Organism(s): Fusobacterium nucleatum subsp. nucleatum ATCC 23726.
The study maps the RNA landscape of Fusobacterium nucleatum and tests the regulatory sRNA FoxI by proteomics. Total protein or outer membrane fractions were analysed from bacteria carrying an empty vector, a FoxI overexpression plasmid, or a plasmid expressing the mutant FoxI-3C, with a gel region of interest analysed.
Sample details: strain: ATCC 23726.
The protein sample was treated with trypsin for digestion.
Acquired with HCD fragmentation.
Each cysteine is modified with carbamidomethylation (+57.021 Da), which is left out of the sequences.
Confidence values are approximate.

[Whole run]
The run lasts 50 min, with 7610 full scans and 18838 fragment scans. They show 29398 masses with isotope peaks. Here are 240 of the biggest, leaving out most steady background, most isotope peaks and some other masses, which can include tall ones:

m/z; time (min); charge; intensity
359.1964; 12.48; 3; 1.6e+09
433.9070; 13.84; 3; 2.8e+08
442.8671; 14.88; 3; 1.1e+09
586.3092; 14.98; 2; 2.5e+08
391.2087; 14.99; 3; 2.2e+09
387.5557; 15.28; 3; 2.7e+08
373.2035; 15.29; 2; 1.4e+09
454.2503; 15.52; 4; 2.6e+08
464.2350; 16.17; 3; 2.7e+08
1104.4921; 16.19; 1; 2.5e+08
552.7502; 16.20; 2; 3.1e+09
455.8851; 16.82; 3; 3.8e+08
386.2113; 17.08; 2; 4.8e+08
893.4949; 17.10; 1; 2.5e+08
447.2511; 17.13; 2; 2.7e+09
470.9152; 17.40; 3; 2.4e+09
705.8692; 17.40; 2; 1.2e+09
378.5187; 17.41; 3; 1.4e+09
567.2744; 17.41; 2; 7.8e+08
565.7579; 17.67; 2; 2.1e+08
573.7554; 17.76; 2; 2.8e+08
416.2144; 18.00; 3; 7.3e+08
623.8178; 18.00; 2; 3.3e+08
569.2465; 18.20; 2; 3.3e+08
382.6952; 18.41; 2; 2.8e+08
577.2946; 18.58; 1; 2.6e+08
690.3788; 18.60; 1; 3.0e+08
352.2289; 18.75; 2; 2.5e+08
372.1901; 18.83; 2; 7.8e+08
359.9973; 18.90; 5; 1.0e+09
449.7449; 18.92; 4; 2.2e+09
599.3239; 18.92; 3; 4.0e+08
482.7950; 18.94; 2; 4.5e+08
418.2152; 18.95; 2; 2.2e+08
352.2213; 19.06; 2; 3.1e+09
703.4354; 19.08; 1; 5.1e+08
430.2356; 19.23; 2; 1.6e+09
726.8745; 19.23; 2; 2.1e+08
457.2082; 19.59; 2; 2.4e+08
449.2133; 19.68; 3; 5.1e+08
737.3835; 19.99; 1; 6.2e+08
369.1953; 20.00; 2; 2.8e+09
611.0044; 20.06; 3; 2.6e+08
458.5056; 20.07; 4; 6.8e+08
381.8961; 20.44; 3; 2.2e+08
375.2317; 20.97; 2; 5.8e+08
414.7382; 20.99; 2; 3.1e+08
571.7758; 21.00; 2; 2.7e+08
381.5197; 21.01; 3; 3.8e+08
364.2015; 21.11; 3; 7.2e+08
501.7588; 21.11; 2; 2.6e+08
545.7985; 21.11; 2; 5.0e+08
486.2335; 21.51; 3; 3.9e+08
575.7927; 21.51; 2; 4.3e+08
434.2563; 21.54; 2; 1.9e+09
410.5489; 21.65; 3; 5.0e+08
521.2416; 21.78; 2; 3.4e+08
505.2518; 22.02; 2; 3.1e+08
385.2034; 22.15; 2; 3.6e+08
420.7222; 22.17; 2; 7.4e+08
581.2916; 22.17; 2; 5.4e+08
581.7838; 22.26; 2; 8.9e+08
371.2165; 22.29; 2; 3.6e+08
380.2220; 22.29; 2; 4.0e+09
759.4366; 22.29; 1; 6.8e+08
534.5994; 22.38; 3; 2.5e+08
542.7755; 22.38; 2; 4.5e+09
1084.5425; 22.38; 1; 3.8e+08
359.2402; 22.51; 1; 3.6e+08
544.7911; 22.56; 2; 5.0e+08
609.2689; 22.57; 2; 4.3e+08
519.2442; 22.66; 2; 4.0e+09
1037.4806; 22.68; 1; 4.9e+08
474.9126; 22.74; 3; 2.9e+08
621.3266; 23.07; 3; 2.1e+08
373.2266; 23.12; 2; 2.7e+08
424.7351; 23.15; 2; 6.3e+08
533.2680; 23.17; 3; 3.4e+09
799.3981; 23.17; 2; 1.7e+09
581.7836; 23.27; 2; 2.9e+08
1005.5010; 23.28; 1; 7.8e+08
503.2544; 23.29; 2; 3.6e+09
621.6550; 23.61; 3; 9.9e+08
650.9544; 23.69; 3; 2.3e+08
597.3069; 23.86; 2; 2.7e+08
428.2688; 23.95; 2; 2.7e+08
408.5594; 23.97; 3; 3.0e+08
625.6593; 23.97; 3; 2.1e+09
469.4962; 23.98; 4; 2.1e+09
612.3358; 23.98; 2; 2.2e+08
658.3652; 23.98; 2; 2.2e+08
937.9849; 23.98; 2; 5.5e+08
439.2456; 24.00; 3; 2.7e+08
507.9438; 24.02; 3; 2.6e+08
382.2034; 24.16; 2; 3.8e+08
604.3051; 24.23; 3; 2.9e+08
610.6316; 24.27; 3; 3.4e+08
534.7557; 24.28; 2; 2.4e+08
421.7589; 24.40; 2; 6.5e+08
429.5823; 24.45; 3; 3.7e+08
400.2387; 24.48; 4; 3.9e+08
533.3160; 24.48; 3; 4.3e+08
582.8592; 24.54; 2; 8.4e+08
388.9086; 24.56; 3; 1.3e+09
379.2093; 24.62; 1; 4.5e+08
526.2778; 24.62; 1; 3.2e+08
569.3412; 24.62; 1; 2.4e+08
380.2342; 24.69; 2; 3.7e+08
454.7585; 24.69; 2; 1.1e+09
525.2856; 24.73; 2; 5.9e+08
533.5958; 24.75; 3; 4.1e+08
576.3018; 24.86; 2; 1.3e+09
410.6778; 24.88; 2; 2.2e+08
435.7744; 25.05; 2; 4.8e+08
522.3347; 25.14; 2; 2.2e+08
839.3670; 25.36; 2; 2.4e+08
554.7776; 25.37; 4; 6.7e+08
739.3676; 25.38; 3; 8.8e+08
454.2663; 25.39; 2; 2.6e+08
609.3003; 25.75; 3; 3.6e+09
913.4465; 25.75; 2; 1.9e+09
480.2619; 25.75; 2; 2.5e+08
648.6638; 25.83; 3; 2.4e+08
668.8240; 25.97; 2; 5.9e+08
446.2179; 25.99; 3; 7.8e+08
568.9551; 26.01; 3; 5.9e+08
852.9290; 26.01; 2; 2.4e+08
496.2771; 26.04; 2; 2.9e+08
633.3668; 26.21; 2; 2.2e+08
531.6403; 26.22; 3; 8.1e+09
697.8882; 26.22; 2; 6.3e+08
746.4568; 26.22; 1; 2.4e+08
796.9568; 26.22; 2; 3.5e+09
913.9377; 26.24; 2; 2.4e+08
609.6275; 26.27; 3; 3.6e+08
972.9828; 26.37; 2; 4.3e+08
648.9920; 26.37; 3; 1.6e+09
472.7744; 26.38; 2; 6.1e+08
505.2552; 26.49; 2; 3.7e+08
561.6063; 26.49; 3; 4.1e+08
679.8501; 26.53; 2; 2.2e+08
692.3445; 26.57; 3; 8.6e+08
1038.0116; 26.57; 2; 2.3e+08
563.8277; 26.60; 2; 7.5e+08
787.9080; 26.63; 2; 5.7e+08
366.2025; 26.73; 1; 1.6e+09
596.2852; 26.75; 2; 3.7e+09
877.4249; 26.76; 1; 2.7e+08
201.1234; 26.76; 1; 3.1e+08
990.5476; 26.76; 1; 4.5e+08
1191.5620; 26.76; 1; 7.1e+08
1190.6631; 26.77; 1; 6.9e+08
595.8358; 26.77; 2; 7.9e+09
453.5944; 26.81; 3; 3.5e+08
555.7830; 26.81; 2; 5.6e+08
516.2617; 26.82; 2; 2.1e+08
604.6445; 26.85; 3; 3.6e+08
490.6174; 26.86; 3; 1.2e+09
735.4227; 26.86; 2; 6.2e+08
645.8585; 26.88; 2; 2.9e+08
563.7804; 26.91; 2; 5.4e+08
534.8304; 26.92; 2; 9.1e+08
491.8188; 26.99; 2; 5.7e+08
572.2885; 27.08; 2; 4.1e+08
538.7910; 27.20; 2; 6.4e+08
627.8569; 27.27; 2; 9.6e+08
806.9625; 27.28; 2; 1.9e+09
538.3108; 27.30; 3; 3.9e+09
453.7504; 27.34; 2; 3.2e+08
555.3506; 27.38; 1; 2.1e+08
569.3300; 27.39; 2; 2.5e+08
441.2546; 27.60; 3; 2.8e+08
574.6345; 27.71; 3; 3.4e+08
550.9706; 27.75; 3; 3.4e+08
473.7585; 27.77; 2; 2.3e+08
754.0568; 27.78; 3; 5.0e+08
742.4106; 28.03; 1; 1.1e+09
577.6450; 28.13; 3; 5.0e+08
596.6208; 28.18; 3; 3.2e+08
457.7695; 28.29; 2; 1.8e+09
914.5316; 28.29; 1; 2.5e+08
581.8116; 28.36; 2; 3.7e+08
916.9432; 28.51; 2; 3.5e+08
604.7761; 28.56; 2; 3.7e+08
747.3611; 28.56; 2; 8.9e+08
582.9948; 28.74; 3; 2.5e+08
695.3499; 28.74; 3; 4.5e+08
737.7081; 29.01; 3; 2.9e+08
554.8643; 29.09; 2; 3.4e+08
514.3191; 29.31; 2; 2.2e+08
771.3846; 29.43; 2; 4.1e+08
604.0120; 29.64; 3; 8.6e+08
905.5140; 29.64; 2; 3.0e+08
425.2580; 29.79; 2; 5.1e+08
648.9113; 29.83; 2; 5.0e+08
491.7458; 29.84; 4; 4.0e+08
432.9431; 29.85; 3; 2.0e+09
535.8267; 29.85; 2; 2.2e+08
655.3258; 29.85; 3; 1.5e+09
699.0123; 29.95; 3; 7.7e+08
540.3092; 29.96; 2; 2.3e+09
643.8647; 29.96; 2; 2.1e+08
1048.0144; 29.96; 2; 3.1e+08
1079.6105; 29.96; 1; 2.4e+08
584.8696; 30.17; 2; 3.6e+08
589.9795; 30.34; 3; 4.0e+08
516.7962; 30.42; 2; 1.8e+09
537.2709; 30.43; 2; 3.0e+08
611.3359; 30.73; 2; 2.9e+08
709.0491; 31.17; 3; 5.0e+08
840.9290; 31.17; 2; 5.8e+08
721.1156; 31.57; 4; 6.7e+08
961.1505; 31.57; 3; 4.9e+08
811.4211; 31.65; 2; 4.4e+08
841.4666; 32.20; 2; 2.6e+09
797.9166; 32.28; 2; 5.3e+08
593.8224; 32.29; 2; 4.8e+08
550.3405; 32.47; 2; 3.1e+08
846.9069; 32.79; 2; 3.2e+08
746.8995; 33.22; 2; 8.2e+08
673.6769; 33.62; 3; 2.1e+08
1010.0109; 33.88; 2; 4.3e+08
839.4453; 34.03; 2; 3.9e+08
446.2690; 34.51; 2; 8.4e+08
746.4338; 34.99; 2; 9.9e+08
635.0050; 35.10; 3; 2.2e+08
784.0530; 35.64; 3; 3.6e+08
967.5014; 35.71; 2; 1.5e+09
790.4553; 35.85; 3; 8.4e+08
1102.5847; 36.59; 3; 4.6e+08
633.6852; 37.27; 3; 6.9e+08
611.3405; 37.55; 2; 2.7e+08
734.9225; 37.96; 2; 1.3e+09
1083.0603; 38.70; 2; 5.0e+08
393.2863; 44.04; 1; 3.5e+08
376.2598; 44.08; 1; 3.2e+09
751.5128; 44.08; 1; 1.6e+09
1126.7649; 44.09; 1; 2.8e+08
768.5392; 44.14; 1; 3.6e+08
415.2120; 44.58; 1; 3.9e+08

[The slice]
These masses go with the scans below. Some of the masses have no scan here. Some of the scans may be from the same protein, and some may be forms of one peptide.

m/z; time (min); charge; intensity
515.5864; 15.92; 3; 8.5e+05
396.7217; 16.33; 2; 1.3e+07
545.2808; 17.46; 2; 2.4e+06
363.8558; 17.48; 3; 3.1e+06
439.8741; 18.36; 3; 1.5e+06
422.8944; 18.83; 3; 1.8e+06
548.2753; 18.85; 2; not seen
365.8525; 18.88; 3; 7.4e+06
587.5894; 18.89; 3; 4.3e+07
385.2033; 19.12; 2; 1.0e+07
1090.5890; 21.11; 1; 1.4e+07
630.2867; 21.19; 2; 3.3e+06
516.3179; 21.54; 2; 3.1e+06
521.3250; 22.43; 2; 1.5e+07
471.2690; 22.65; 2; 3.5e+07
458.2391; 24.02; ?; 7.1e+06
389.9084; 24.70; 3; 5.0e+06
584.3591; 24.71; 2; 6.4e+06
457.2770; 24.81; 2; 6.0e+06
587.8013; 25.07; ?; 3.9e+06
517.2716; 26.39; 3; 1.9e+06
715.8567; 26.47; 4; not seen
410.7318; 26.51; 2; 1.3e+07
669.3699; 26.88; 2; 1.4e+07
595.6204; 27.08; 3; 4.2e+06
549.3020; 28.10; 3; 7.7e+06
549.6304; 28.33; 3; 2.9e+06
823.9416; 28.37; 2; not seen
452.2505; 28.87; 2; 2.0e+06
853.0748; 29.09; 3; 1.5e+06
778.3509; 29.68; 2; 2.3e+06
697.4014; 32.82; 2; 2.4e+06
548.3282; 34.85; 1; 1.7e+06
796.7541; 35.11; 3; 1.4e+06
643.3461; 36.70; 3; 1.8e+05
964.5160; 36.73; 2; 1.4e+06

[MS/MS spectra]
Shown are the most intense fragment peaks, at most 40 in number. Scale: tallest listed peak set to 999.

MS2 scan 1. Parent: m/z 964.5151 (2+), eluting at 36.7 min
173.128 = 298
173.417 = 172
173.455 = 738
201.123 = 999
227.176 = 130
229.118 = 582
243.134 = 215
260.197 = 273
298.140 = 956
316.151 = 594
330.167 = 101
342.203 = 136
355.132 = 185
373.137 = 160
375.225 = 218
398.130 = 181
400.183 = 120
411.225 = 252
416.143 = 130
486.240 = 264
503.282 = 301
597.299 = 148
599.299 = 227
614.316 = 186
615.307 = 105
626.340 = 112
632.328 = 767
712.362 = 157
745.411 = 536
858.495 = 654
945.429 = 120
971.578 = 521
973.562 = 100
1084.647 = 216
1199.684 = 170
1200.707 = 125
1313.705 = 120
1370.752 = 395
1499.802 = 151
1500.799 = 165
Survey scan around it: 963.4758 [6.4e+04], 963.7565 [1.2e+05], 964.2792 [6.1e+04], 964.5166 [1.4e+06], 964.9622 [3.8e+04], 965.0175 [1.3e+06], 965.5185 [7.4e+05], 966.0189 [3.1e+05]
Peptide call: DLSLEGNDIILIEQDIK
Reliability: high
From: Trk system potassium uptake protein TrkA (trkA, D5RB08)
Fragment ions: {"201.123": "a2", "227.176": "int II", "229.118": "b2", "243.134": "int LE", "260.197": "y2", "298.140": "b3-18", "316.151": "b3", "330.167": "int SLE", "342.203": "int DII", "373.137": "int EQD", "375.225": "y3", "400.183": "int GNDI", "411.225": "b4-18", "416.143": "int EGND", "503.282": "y4", "614.316": "y5-18", "615.307": "b6", "632.328": "y5", "745.411": "y6", "858.495": "y7", "971.578": "y8", "1199.684": "y10", "1370.752": "y12", "1499.802": "y13", "1500.799": "y13 isotope"}

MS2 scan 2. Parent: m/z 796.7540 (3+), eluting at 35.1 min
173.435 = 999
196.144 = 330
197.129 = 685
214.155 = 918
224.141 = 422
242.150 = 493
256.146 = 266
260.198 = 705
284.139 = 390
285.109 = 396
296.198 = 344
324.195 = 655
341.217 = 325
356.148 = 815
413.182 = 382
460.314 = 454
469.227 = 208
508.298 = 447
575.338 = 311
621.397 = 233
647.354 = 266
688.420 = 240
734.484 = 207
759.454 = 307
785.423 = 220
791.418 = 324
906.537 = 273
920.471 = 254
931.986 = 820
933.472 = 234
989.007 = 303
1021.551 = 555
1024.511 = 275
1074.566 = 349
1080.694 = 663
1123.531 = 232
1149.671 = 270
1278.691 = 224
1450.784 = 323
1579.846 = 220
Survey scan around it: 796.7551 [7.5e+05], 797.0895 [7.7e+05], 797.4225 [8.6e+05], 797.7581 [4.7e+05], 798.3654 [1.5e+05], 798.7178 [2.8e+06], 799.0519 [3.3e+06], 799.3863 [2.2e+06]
Peptide call: QLVANPWETAEKDFAIDTVIK
Reliability: high
From: 4-hydroxy-3-methylbut-2-enyl diphosphate reductase (ispH, Q8RI52)
Fragment ions: {"214.155": "a2", "224.141": "b2-18", "242.150": "b2", "256.146": "int PW-28", "260.198": "y2", "284.139": "int PW", "324.195": "b3-17", "341.217": "b3", "413.182": "int PWE", "460.314": "y4", "508.298": "b5-18", "575.338": "y5", "688.420": "y6", "759.454": "y7", "791.418": "b7-18", "906.537": "y8", "920.471": "b8-18", "931.986": "y16(2+)", "989.007": "y17(2+)", "1021.551": "y9", "1024.511": "y18(2+)", "1149.671": "y10", "1278.691": "y11", "1450.784": "y13", "1579.846": "y14"}

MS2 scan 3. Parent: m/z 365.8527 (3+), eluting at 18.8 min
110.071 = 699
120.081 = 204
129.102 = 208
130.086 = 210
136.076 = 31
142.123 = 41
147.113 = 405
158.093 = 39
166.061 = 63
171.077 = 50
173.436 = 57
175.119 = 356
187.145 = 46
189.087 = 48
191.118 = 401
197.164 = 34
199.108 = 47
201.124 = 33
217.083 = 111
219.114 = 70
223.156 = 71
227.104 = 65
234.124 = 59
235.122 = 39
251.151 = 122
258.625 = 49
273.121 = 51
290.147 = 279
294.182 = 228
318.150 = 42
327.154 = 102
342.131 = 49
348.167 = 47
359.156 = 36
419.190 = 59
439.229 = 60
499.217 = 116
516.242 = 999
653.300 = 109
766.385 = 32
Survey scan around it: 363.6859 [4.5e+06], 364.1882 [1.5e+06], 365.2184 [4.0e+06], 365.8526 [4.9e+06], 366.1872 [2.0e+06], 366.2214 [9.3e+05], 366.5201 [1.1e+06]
Peptide call: ITDLHPEDR
Reliability: high
From: 4-hydroxy-3-methylbut-2-enyl diphosphate reductase (ispH, Q8RI52)
Fragment ions: {"110.071": "imm H", "158.093": "y1-17", "175.119": "y1", "187.145": "a2", "189.087": "int TD-28", "199.108": "int PE-28", "217.083": "int TD", "223.156": "int LH-28", "227.104": "int PE", "251.151": "int LH", "258.625": "y4(2+)", "273.121": "y2-17", "290.147": "y2", "318.150": "y5-18(2+)", "327.154": "y5(2+)", "342.131": "int PED", "419.190": "y3", "499.217": "y4-17", "516.242": "y4", "653.300": "y5", "766.385": "y6"}

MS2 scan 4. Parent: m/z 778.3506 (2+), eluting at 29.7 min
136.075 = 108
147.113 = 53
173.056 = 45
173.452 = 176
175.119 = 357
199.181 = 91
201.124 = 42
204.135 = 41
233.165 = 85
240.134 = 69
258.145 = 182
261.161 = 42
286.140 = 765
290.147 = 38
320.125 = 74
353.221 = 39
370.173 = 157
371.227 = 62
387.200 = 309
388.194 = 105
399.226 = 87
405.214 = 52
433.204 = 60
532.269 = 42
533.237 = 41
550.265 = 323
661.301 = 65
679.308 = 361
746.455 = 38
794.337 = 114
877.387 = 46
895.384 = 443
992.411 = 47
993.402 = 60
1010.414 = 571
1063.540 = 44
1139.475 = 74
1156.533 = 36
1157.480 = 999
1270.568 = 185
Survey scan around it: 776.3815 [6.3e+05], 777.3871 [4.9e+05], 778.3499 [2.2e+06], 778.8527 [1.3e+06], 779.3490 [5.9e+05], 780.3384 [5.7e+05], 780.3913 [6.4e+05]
Peptide call: no reliable match

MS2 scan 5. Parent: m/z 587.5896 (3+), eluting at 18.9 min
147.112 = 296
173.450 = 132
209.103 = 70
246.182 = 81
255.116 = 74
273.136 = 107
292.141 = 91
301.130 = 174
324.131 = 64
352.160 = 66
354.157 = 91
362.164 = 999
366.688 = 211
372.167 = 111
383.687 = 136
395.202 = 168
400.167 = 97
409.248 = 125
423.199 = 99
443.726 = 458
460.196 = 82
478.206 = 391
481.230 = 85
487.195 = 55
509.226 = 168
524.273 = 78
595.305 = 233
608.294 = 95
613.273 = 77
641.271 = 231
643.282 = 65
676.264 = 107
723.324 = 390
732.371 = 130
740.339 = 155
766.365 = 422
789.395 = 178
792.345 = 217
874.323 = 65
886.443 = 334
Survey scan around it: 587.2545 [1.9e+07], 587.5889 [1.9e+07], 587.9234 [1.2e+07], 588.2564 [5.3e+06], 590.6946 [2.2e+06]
Peptide call: no confident match

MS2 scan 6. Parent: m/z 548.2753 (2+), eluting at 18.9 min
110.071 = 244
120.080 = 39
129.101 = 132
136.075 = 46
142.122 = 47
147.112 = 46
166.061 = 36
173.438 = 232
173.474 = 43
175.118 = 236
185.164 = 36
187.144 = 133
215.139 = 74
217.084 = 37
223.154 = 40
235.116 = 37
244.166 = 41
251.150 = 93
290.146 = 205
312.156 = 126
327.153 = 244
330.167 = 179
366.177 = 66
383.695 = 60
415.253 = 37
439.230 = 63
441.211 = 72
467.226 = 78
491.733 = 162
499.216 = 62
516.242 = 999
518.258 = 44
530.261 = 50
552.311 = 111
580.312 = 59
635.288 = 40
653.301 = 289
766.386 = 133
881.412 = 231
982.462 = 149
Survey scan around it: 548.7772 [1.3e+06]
Same neutral mass as scan 3, in a different charge state and at about the same time. The peaks in common include that scan's y1, y2, y4, y5, y5(2+) and y6.
Peptide call: ITDLHPEDR
Reliability: high
From: 4-hydroxy-3-methylbut-2-enyl diphosphate reductase (ispH, Q8RI52)
Fragment ions: {"110.071": "imm H", "175.118": "y1", "187.144": "a2", "215.139": "b2", "217.084": "int TD", "223.154": "int LH-28", "251.150": "int LH", "290.146": "y2", "312.156": "b3-18", "327.153": "y5(2+)", "330.167": "b3", "366.177": "int DLH", "383.695": "y6(2+)", "441.211": "y7(2+)", "467.226": "int TDLH", "491.733": "y8(2+)", "499.216": "y4-17", "516.242": "y4", "552.311": "a5", "580.312": "b5", "635.288": "y5-18", "653.301": "y5", "766.386": "y6", "881.412": "y7", "982.462": "y8"}

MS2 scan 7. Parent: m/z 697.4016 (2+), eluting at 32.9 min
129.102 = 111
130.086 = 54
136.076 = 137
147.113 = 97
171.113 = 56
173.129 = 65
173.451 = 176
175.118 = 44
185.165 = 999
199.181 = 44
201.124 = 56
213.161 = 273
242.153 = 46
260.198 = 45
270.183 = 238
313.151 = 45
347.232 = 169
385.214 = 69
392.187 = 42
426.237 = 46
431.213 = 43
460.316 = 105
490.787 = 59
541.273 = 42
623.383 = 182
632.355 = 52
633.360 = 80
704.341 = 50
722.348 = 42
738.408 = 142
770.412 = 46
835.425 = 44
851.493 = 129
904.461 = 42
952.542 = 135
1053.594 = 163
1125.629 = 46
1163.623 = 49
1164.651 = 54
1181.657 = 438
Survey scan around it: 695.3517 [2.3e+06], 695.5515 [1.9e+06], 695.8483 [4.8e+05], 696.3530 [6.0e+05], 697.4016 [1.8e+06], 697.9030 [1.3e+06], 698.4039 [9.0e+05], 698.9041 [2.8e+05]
Peptide call: VIGATTLDYLSLK
Reliability: high
From: Amidophosphoribosyltransferase (purF, D5RA29)
Fragment ions: {"129.102": "y1-18", "130.086": "y1-17", "136.076": "imm Y", "147.113": "y1", "171.113": "int IG", "173.129": "int LS-28", "185.165": "a2", "201.124": "int LS", "213.161": "b2", "242.153": "int IGA", "260.198": "y2", "270.183": "b3", "347.232": "y3", "392.187": "int LDY", "431.213": "int TTLD", "460.316": "y4", "623.383": "y5", "738.408": "y6", "851.493": "y7", "952.542": "y8", "1053.594": "y9", "1163.623": "y11-18", "1181.657": "y11"}

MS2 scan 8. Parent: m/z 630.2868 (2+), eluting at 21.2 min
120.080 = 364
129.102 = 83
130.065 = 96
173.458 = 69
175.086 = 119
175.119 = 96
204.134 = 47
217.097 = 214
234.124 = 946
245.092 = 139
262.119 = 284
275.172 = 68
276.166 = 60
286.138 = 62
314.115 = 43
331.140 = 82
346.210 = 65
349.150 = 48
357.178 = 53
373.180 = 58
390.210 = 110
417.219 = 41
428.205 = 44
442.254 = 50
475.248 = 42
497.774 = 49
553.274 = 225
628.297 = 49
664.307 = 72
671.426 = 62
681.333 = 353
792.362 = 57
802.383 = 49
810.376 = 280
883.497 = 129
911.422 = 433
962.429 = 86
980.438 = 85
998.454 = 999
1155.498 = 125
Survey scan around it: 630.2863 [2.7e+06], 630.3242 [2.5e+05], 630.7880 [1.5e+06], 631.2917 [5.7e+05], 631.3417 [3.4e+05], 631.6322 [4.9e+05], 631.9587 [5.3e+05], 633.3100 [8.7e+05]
Peptide call: NFSTEQYNTR
Reliability: high
From: R-phenyllactate dehydratase, medium subunit (fldB, D5RC20)
Fragment ions: {"120.080": "imm F", "175.119": "y1", "234.124": "a2", "245.092": "b2-17", "262.119": "b2", "276.166": "y2", "331.140": "b3-18", "349.150": "b3", "373.180": "y3-17", "390.210": "y3", "553.274": "y4", "664.307": "y5-17", "681.333": "y5", "792.362": "y6-18", "810.376": "y6", "911.422": "y7", "980.438": "y8-18", "998.454": "y8"}

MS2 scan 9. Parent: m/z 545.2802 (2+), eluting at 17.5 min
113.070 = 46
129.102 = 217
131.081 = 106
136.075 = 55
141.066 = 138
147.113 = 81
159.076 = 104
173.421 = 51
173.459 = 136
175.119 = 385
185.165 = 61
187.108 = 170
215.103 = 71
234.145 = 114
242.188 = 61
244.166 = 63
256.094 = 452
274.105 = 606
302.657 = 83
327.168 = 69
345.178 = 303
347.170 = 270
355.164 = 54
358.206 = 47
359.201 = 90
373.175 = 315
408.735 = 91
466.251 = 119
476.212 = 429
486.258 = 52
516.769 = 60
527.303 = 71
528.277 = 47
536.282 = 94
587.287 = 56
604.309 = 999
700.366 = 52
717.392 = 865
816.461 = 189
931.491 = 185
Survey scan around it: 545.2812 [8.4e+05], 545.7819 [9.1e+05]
Peptide call: GTDVIKEGDR
Reliability: high
From: Trk system potassium uptake protein TrkA (trkA, D5RB08)
Fragment ions: {"131.081": "a2", "141.066": "b2-18", "159.076": "b2", "175.119": "y1", "187.108": "int DV-28", "215.103": "int DV", "242.188": "int IK", "256.094": "b3-18", "274.105": "b3", "302.657": "y5(2+)", "345.178": "a4", "347.170": "y3", "355.164": "b4-18", "359.201": "y6(2+)", "373.175": "b4", "408.735": "y7(2+)", "466.251": "y8(2+)", "476.212": "y4", "486.258": "b5", "516.769": "y9(2+)", "536.282": "p-18(2+)", "587.287": "y5-17", "604.309": "y5", "700.366": "y6-17", "717.392": "y6", "816.461": "y7", "931.491": "y8"}

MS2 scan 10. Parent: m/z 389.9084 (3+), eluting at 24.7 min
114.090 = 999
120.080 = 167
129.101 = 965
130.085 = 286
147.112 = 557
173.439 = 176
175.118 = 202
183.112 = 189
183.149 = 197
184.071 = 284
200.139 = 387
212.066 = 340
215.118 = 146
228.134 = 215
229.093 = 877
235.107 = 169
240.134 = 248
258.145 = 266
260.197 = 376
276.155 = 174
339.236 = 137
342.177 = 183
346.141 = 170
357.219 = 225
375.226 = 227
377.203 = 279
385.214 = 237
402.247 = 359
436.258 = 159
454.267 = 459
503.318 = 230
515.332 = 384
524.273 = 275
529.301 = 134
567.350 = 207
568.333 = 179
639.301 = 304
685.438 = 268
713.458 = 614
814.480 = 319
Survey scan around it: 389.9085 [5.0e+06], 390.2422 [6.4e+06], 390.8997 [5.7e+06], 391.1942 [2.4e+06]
Peptide call: INNIPLKDLK
Reliability: high
From: Trk system potassium uptake protein TrkA (trkA, D5RB08)
Fragment ions: {"129.101": "y1-18", "130.085": "y1-17", "147.112": "y1", "200.139": "a2", "228.134": "b2", "260.197": "y2", "339.236": "int PLK", "342.177": "b3", "375.226": "y3", "454.267": "int PLKD", "503.318": "y4", "567.350": "int PLKDL", "713.458": "y6"}

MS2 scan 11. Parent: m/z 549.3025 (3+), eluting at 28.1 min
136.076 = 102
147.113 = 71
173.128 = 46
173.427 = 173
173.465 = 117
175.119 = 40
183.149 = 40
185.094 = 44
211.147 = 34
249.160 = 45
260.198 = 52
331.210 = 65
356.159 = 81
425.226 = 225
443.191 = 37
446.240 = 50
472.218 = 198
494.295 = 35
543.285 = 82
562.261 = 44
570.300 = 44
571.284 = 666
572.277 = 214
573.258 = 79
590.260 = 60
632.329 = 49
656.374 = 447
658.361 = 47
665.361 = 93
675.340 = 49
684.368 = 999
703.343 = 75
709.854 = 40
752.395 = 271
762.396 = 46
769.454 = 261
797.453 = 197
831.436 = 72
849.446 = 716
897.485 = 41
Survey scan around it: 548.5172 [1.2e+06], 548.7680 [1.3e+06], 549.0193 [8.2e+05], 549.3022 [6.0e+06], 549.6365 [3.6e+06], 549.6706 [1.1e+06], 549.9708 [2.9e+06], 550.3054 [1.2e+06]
Peptide call: RGEEVIIPSGNSFIK
Reliability: high
From: Trk system potassium uptake protein TrkA (trkA, D5RB08)
Fragment ions: {"147.113": "y1", "185.094": "int PS", "260.198": "y2", "356.159": "int PSGN", "425.226": "y8(2+)", "443.191": "int PSGNS", "472.218": "b4", "494.295": "y4", "543.285": "a5", "571.284": "b5", "590.260": "int PSGNSF", "656.374": "a6", "665.361": "y6", "684.368": "b6", "752.395": "y7", "769.454": "a7", "797.453": "b7", "831.436": "y8-18", "849.446": "y8"}

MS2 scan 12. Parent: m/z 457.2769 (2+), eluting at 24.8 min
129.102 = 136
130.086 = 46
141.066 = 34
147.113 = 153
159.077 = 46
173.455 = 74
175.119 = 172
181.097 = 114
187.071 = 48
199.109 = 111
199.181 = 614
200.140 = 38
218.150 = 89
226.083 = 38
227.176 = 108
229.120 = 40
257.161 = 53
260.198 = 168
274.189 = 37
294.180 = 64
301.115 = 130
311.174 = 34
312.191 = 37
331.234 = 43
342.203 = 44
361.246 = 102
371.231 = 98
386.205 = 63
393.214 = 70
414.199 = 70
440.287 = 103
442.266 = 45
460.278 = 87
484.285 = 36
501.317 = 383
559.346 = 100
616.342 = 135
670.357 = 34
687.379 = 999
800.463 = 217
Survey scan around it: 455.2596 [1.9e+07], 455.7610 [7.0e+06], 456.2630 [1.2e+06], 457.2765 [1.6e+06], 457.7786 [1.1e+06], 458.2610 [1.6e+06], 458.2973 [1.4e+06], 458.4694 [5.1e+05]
Peptide call: IIADNIVR
Reliability: high
From: Trk system potassium uptake protein TrkA (trkA, D5RB08)
Fragment ions: {"159.077": "int AD-28", "175.119": "y1", "187.071": "int AD", "199.181": "a2", "227.176": "b2", "257.161": "y2-17", "274.189": "y2", "301.115": "int ADN", "414.199": "int IADN", "484.285": "y4-17", "501.317": "y4", "616.342": "y5", "670.357": "y6-17", "687.379": "y6", "800.463": "y7"}

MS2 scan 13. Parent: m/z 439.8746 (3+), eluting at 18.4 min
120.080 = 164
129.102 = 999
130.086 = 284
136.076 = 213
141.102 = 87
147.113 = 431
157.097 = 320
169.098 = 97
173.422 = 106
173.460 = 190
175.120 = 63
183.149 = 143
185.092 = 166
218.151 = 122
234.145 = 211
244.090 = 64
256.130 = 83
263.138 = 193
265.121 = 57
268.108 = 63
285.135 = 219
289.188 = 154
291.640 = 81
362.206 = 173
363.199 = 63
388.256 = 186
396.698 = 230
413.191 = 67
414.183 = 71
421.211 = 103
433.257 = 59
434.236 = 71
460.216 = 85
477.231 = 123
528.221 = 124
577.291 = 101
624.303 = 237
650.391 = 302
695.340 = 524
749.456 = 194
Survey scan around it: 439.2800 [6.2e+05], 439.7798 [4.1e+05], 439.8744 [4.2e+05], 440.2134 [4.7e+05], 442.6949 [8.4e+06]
Peptide call: unknown

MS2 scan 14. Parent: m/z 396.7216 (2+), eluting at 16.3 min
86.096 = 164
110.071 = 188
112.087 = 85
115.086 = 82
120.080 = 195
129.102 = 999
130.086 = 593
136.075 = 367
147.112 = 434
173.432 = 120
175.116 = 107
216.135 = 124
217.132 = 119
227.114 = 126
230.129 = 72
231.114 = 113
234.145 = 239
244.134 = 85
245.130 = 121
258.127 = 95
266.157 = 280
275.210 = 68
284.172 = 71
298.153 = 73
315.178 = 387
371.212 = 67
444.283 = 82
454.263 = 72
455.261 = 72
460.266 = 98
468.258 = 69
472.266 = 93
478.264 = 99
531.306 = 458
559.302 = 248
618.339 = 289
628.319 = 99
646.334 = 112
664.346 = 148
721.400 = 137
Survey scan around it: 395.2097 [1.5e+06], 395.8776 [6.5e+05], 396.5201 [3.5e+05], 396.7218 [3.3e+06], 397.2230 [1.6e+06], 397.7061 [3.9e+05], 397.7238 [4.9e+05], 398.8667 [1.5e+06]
Peptide call: no confident match

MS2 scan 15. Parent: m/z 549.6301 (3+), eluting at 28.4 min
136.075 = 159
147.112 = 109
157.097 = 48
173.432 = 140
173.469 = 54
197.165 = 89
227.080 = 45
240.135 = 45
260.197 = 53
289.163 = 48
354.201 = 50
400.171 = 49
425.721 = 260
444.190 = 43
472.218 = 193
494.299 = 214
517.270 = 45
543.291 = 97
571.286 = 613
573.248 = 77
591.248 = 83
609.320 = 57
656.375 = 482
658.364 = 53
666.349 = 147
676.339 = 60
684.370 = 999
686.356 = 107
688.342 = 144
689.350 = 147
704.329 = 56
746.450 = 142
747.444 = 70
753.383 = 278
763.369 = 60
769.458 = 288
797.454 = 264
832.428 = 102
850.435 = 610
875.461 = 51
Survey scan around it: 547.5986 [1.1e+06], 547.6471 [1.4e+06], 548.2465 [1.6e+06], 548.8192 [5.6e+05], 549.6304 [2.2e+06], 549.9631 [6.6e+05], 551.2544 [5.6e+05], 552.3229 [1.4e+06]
Relative to scan 11, the neutral mass is about 0.98 Da heavier. The peaks in common include that scan's b4, b5, b6, b7, y1, y2 and y4. Moved by the same mass, divided by the ion's charge: scan 11's y6 to 666.349, y7 to 753.383, y8 to 850.435, y8(2+) to 425.721.
Peptide call: RGEEVIIPSGN[+0.9840]SFIK
Reliability: high
From: Trk system potassium uptake protein TrkA (trkA, D5RB08)
Fragment ions: {"147.112": "y1", "260.197": "y2", "425.721": "y8(2+)", "472.218": "b4", "494.299": "y4", "543.291": "a5", "571.286": "b5", "609.320": "y5", "656.375": "a6", "666.349": "y6", "684.370": "b6", "753.383": "y7", "769.458": "a7", "797.454": "b7", "832.428": "y8-18", "850.435": "y8"}

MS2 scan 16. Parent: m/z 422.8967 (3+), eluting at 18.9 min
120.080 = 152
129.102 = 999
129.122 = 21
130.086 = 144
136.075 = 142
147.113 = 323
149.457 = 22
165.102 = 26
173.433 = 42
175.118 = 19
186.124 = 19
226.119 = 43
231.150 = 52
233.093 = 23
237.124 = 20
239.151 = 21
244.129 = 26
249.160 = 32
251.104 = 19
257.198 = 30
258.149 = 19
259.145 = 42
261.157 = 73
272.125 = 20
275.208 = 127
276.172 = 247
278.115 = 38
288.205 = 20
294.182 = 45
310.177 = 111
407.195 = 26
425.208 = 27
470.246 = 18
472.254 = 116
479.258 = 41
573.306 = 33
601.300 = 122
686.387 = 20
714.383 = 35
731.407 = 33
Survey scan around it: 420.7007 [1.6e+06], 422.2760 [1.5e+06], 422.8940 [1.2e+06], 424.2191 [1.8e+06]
Peptide call: VRTDELKDYK
Reliability: fairly high
From: 4-hydroxy-3-methylbut-2-enyl diphosphate reductase (ispH, Q8RI52)
Fragment ions: {"120.080": "b2-17(2+)", "129.102": "y1-18", "130.086": "y1-17", "136.075": "imm Y", "147.113": "y1", "239.151": "b2-17", "310.177": "y2", "407.195": "y3-18", "425.208": "y3", "470.246": "b8-18(2+)", "472.254": "b4", "479.258": "b8(2+)", "573.306": "a5", "601.300": "b5", "686.387": "a6", "714.383": "b6"}

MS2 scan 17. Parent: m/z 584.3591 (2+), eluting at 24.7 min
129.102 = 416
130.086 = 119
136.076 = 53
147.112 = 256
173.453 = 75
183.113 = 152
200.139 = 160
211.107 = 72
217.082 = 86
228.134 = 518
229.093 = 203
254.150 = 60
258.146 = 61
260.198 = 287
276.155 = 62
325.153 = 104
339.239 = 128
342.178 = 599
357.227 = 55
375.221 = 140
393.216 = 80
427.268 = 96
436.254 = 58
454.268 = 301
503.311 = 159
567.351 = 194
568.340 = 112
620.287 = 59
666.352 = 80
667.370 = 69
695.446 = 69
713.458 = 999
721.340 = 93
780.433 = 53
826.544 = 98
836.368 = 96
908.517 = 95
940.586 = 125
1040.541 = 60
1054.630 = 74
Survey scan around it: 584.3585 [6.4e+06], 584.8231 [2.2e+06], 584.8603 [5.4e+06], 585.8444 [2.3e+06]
Same neutral mass as scan 10, at another charge and at about the same time. Recurring here: scan 10's b2, b3, y1, y2, y3, y4 and y6.
Peptide call: INNIPLKDLK
Reliability: high
From: Trk system potassium uptake protein TrkA (trkA, D5RB08)
Fragment ions: {"129.102": "y1-18", "130.086": "y1-17", "147.112": "y1", "200.139": "a2", "211.107": "b2-17", "228.134": "b2", "229.093": "int NN", "260.198": "y2", "325.153": "b3-17", "339.239": "int PLK", "342.178": "b3", "357.227": "y6(2+)", "375.221": "y3", "454.268": "int PLKD", "503.311": "y4", "567.351": "int PLKDL", "695.446": "y6-18", "713.458": "y6", "826.544": "y7", "908.517": "b8", "940.586": "y8", "1054.630": "y9"}

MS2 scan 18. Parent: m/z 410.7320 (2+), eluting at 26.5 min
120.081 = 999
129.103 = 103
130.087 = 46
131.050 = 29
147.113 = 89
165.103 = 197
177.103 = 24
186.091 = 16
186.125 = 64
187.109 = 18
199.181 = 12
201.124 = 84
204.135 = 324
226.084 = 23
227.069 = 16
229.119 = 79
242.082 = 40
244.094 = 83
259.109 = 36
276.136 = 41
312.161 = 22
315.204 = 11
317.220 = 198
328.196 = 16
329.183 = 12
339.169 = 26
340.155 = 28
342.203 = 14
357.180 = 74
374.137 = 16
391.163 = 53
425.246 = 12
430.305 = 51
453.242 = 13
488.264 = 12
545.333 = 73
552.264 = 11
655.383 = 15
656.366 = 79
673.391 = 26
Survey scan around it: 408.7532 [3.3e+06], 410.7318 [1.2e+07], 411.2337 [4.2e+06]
Peptide call: FQDILGK
Reliability: high
From: Trk system potassium uptake protein TrkA (trkA, D5RB08)
Fragment ions: {"120.081": "imm F", "129.103": "y1-18", "130.087": "y1-17", "147.113": "y1", "186.125": "y2-18", "187.109": "y2-17", "201.124": "int DI-28", "204.135": "y2", "229.119": "int DI", "244.094": "int QD", "259.109": "b2-17", "276.136": "b2", "317.220": "y3", "328.196": "y6-18(2+)", "342.203": "int DIL", "357.180": "int QDI", "374.137": "b3-17", "391.163": "b3", "430.305": "y4", "545.333": "y5", "655.383": "y6-18", "656.366": "y6-17", "673.391": "y6"}

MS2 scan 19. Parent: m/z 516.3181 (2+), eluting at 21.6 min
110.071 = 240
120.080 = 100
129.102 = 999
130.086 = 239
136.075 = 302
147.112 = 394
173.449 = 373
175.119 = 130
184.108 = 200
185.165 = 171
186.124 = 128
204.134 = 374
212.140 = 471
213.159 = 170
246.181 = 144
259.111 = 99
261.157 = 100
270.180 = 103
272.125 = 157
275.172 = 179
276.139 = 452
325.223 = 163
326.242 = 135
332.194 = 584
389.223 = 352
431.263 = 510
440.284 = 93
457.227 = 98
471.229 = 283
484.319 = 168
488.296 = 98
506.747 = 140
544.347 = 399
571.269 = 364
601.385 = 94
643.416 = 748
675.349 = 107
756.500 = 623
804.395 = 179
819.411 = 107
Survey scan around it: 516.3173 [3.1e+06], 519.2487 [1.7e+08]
Peptide call: M[+15.9949]KIVIVGAGK
Reliability: high
From: Trk system potassium uptake protein TrkA (trkA, D5RB08)
Fragment ions: {"129.102": "y1-18", "130.086": "y1-17", "147.112": "y1", "185.165": "int IV-28", "186.124": "y2-18", "204.134": "y2", "212.140": "b2-64", "213.159": "int IV", "259.111": "b2-17", "270.180": "int IVG", "275.172": "y3", "276.139": "b2", "325.223": "b3-64", "326.242": "int IVI", "332.194": "y4", "389.223": "b3", "431.263": "y5", "484.319": "p-64(2+)", "488.296": "b4", "544.347": "y6", "643.416": "y7", "756.500": "y8"}

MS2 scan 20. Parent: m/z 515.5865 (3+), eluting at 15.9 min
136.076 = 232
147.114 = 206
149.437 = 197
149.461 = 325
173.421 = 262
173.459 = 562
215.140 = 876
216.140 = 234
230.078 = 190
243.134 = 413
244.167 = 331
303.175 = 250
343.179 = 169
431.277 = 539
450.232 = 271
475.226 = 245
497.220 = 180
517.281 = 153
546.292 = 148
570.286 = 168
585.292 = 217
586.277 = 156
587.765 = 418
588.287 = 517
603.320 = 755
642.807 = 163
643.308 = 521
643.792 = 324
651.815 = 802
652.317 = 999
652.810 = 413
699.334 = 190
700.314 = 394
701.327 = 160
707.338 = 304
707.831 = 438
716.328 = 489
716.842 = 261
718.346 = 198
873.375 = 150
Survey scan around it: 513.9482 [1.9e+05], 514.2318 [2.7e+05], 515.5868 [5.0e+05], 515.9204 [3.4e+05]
Peptide call: no reliable match

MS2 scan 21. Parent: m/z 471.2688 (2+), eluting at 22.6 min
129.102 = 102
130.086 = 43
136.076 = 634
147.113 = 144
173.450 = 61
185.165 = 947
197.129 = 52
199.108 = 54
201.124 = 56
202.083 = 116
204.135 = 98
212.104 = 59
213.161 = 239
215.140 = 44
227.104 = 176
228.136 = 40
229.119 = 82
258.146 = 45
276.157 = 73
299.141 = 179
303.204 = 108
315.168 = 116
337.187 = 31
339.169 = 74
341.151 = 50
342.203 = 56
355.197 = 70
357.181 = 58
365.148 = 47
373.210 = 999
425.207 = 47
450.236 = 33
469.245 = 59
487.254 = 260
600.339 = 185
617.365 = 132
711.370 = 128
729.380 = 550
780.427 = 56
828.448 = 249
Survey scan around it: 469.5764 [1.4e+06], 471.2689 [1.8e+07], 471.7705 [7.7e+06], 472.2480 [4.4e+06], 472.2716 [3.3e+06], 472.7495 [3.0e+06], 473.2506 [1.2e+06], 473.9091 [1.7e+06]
Peptide call: IVEINPEK
Reliability: high
From: Trk system potassium uptake protein TrkA (trkA, D5RB08)
Fragment ions: {"129.102": "y1-18", "130.086": "y1-17", "147.113": "y1", "185.165": "a2", "199.108": "int PE-28", "201.124": "int VE-28", "212.104": "int NP", "213.161": "b2", "227.104": "int PE", "228.136": "int IN", "229.119": "int VE", "258.146": "y2-18", "276.157": "y2", "342.203": "b3", "355.197": "y3-18", "373.210": "y3", "469.245": "y4-18", "487.254": "y4", "600.339": "y5", "711.370": "y6-18", "729.380": "y6", "828.448": "y7"}

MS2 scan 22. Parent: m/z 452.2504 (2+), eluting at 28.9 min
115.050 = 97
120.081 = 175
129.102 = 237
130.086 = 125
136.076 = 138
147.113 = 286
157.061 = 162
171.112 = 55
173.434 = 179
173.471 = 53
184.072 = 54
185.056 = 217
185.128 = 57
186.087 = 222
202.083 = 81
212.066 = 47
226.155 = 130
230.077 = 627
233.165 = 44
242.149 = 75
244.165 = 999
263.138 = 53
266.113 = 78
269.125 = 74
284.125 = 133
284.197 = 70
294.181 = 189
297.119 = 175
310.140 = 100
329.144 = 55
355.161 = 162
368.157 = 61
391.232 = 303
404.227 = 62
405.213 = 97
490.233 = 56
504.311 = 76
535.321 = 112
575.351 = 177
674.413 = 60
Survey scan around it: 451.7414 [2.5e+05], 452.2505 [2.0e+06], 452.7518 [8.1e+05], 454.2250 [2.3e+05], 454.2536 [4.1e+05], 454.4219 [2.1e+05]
Peptide call: N[+0.9840]NVAIFPK
Reliability: low
Next best: NN[+0.9840]VAIFPK - low
The fragments leave the site open.
From: Trk system potassium uptake protein TrkA (trkA, D5RB08)
Fragment ions under the best match: {"120.081": "imm F", "129.102": "y1-18", "130.086": "y1-17", "147.113": "y1", "171.112": "int VA", "185.128": "int AI", "202.083": "a2", "212.066": "b2-18", "226.155": "y2-18", "230.077": "b2", "244.165": "y2", "284.197": "int VAI", "329.144": "b3", "391.232": "y3", "504.311": "y4", "575.351": "y5", "674.413": "y6"}

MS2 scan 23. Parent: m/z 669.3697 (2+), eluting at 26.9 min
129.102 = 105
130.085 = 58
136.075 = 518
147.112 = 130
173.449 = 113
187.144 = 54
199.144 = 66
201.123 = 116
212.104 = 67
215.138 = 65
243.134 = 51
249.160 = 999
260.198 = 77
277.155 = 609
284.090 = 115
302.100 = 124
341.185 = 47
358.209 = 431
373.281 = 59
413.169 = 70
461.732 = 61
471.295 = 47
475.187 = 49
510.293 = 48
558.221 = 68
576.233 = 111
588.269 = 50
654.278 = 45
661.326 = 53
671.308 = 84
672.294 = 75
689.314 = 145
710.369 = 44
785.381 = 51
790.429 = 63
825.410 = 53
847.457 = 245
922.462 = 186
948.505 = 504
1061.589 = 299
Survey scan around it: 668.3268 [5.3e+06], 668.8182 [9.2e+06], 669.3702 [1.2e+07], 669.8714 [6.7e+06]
Peptide call: IYITGSNSEIIK
Reliability: high
From: Trk system potassium uptake protein TrkA (trkA, D5RB08)
Fragment ions: {"129.102": "y1-18", "130.085": "y1-17", "136.075": "imm Y", "147.112": "y1", "187.144": "int IT-28", "215.138": "int IT", "243.134": "int EI", "249.160": "a2", "260.198": "y2", "277.155": "b2", "373.281": "y3", "790.429": "y7", "847.457": "y8", "948.505": "y9", "1061.589": "y10"}

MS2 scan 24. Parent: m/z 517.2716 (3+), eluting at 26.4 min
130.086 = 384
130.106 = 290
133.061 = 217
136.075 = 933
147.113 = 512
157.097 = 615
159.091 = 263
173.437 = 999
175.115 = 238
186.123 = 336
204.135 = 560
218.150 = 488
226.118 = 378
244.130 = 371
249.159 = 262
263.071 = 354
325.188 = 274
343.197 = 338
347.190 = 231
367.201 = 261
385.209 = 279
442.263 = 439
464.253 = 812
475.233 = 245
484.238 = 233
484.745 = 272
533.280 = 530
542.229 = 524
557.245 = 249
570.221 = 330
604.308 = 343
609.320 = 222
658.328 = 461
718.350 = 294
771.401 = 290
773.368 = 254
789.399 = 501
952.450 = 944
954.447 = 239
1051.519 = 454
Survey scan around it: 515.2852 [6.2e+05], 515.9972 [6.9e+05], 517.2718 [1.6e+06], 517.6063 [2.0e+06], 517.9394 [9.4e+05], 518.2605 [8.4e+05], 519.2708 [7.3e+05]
Peptide call: GVVDKVYANAWEAK
Reliability: high
From: R-phenyllactate dehydratase, medium subunit (fldB, D5RC20)
Fragment ions: {"130.086": "y1-17", "136.075": "imm Y", "147.113": "y1", "157.097": "b2", "159.091": "imm W", "218.150": "y2", "244.130": "int DK", "343.197": "int VDK", "347.190": "y3", "442.263": "int VVDK", "604.308": "y5", "718.350": "y6", "952.450": "y8", "1051.519": "y9"}

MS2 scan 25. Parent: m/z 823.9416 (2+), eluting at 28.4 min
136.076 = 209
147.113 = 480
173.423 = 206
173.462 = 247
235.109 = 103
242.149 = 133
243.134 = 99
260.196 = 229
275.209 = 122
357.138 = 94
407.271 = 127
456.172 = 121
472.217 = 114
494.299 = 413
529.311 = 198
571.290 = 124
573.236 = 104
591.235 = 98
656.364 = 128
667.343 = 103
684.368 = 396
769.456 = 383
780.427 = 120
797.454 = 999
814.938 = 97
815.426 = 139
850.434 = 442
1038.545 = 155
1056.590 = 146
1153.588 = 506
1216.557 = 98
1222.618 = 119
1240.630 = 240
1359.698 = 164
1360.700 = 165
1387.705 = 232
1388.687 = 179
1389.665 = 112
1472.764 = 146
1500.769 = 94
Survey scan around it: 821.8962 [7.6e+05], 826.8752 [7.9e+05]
The same neutral mass as scan 15, in a different charge state and at about the same time. Recurring here: scan 15's b4, b5, b6, b7, y1, y2, y4 and y8.
Peptide call: RGEEVIIPSGN[+0.9840]SFIK
Reliability: high
From: Trk system potassium uptake protein TrkA (trkA, D5RB08)
Fragment ions: {"147.113": "y1", "235.109": "int SF", "260.196": "y2", "407.271": "y3", "472.217": "b4", "494.299": "y4", "571.290": "b5", "667.343": "b6-17", "684.368": "b6", "769.456": "a7", "780.427": "b7-17", "797.454": "b7", "814.938": "p-18(2+)", "815.426": "p-17(2+)", "850.434": "y8", "1038.545": "b10", "1153.588": "b11", "1222.618": "b12-18", "1240.630": "b12", "1359.698": "a13", "1360.700": "a13 isotope", "1387.705": "b13", "1472.764": "y14-18", "1500.769": "b14"}

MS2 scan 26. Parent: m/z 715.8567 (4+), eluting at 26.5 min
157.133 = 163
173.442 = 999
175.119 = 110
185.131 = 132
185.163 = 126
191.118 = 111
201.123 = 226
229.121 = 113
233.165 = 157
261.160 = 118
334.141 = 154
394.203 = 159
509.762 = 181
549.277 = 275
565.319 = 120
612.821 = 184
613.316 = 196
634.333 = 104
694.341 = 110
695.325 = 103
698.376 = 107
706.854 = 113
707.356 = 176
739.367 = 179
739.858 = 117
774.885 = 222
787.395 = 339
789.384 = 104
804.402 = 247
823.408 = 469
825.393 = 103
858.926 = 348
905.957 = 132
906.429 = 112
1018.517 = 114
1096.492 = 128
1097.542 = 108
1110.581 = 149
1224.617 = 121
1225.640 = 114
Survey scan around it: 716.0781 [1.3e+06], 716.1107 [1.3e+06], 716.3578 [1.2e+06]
Peptide call: unknown

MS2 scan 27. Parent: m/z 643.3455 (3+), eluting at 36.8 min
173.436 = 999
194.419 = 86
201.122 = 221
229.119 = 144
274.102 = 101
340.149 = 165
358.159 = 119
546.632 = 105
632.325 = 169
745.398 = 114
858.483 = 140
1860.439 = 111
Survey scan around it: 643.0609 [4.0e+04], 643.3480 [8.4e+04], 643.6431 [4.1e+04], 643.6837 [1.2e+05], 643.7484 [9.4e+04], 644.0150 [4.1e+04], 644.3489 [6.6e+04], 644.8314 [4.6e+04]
The same neutral mass as scan 1, at another charge and at about the same time. Recurring here: that scan's b2, y5, y6 and y7.
Peptide call: DLSLEGNDIILIEQDIK
Reliability: fairly high
From: Trk system potassium uptake protein TrkA (trkA, D5RB08)
Fragment ions: {"201.122": "a2", "229.119": "b2", "632.325": "y5", "745.398": "y6", "858.483": "y7"}

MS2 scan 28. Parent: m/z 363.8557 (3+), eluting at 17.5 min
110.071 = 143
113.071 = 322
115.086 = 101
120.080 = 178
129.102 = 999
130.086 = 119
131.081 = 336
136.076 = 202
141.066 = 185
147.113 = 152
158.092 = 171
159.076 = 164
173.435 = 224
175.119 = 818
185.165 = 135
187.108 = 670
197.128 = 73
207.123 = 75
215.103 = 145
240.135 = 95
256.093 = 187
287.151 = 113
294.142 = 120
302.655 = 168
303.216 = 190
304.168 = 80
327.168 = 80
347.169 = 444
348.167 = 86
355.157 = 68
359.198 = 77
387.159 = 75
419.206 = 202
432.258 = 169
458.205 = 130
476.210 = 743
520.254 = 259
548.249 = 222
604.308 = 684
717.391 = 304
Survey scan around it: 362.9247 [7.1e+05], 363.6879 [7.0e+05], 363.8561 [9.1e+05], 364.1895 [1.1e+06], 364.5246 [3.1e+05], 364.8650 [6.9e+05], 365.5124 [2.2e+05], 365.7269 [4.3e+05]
Same neutral mass as scan 9, in a different charge state and at about the same time. Recurring here: scan 9's b2, y1, y3, y4, y5, y5(2+), y6 and y6(2+).
Peptide call: GTDVIKEGDR
Reliability: high
From: Trk system potassium uptake protein TrkA (trkA, D5RB08)
Fragment ions: {"131.081": "a2", "141.066": "b2-18", "158.092": "y1-17", "159.076": "b2", "175.119": "y1", "187.108": "int DV-28", "215.103": "int DV", "256.093": "b3-18", "294.142": "y5-17(2+)", "302.655": "y5(2+)", "347.169": "y3", "355.157": "b4-18", "359.198": "y6(2+)", "458.205": "y4-18", "476.210": "y4", "604.308": "y5", "717.391": "y6"}

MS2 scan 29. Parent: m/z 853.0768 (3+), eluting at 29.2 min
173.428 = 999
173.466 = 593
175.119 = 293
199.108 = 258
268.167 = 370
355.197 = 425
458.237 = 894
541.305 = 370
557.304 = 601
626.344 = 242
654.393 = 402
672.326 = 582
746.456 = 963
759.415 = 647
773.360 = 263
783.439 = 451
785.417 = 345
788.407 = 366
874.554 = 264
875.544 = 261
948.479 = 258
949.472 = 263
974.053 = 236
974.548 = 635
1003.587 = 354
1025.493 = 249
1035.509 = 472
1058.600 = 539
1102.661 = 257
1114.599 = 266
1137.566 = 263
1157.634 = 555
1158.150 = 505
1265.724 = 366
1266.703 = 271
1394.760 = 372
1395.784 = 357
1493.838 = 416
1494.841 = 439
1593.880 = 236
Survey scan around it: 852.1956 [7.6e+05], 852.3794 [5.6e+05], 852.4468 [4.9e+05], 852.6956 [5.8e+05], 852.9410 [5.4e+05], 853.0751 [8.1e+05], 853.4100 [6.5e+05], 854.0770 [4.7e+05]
Peptide call: RVEGVIESM[+15.9949]DQNFSYLDVPGER via the M+1 peak
Reliability: medium
Next best: RVEGVIESMDQNYSYLDVPGER via the M+1 peak - very low
The evidence is split between these peptides.
From: 4-hydroxy-3-methylbut-2-enyl diphosphate reductase (ispH, Q8RI52), if the peptide is right
Fragment ions under the best match: {"175.119": "y1", "458.237": "y4", "541.305": "b5", "557.304": "y5", "654.393": "b6", "672.326": "y6", "783.439": "b7", "785.417": "y7", "948.479": "y8", "1035.509": "y9"}

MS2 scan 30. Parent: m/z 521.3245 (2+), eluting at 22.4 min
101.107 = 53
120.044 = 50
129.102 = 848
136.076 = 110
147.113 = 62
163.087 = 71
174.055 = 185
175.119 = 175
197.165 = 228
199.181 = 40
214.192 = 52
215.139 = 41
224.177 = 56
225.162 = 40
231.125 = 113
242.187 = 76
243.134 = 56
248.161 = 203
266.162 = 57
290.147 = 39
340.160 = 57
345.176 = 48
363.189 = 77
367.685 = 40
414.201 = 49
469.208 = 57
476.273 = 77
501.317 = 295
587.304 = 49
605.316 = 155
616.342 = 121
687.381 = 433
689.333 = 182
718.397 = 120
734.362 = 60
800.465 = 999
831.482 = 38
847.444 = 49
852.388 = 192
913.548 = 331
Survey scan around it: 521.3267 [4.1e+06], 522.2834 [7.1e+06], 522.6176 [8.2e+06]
Compared with scan 12, this peptide measures about 128.10 Da heavier. Recurring here: that scan's y1, y4, y5, y6 and y7.
Peptide call: KIIADNIVR
Reliability: high
From: Trk system potassium uptake protein TrkA (trkA, D5RB08)
Fragment ions: {"101.107": "a1", "175.119": "y1", "214.192": "a2", "224.177": "b2-18", "225.162": "b2-17", "242.187": "b2", "414.201": "int IADN", "501.317": "y4", "616.342": "y5", "687.381": "y6", "800.465": "y7", "913.548": "y8"}
Looks chimeric with: KHPNQELIEIDTK (3+), giving y1 147.113, y2 248.161, b2 266.162, y3 363.189, y4 476.273, b5 605.316, y6 718.397, b6 734.362, y7 831.482, b7 847.444

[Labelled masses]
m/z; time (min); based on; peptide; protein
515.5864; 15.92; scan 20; unknown; -
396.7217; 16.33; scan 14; unknown; -
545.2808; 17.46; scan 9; GTDVIKEGDR; trkA
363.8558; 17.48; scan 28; GTDVIKEGDR; trkA
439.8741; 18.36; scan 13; unknown; -
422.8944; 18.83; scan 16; VRTDELKDYK; ispH
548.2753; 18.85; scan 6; ITDLHPEDR; ispH
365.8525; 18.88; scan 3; ITDLHPEDR; ispH
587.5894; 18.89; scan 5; unknown; -
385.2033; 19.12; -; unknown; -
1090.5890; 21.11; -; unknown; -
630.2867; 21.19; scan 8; NFSTEQYNTR; fldB
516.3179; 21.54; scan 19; M[+15.9949]KIVIVGAGK; trkA
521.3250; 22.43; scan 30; KIIADNIVR; trkA
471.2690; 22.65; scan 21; IVEINPEK; trkA
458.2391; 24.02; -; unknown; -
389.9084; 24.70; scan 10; INNIPLKDLK; trkA
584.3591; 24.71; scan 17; INNIPLKDLK; trkA
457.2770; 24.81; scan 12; IIADNIVR; trkA
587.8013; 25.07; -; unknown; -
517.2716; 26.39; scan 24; GVVDKVYANAWEAK; fldB
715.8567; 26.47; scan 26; unknown; -
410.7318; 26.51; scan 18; FQDILGK; trkA
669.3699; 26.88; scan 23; IYITGSNSEIIK; trkA
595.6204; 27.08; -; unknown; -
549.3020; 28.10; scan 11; RGEEVIIPSGNSFIK; trkA
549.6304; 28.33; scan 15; RGEEVIIPSGN[+0.9840]SFIK; trkA
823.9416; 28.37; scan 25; RGEEVIIPSGN[+0.9840]SFIK; trkA
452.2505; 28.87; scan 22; N[+0.9840]NVAIFPK (site uncertain); trkA
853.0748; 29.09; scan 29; RVEGVIESM[+15.9949]DQNFSYLDVPGER via the M+1 peak (uncertain); ispH, if the peptide is right
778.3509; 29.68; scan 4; unknown; -
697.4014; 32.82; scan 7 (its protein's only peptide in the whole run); VIGATTLDYLSLK; purF (rests on one peptide)
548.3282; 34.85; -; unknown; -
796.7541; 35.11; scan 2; QLVANPWETAEKDFAIDTVIK; ispH
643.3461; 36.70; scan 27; DLSLEGNDIILIEQDIK; trkA
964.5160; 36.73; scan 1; DLSLEGNDIILIEQDIK; trkA

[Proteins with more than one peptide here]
- Scans 1, 9, 10, 11, 12, 15, 17, 18, 19, 21, 22, 23, 25, 27, 28 and 30: 11 peptides of Trk system potassium uptake protein TrkA (trkA, D5RB08). These scans cover residues 1-10, 18-34, 186-200, 205-223, 256-263, 349-357, 394-403 and 416-433 of its 452 residues.
- Scans 2, 3, 6 and 16: 3 peptides of 4-hydroxy-3-methylbut-2-enyl diphosphate reductase (ispH, Q8RI52). These scans cover residues 337-346, 617-625 and 633-653 of its 827 residues. Scan 29 may belong here too.
- Scans 8 and 24: 2 peptides of R-phenyllactate dehydratase, medium subunit (fldB, D5RC20). These scans cover residues 28-41 and 392-401 of its 442 residues.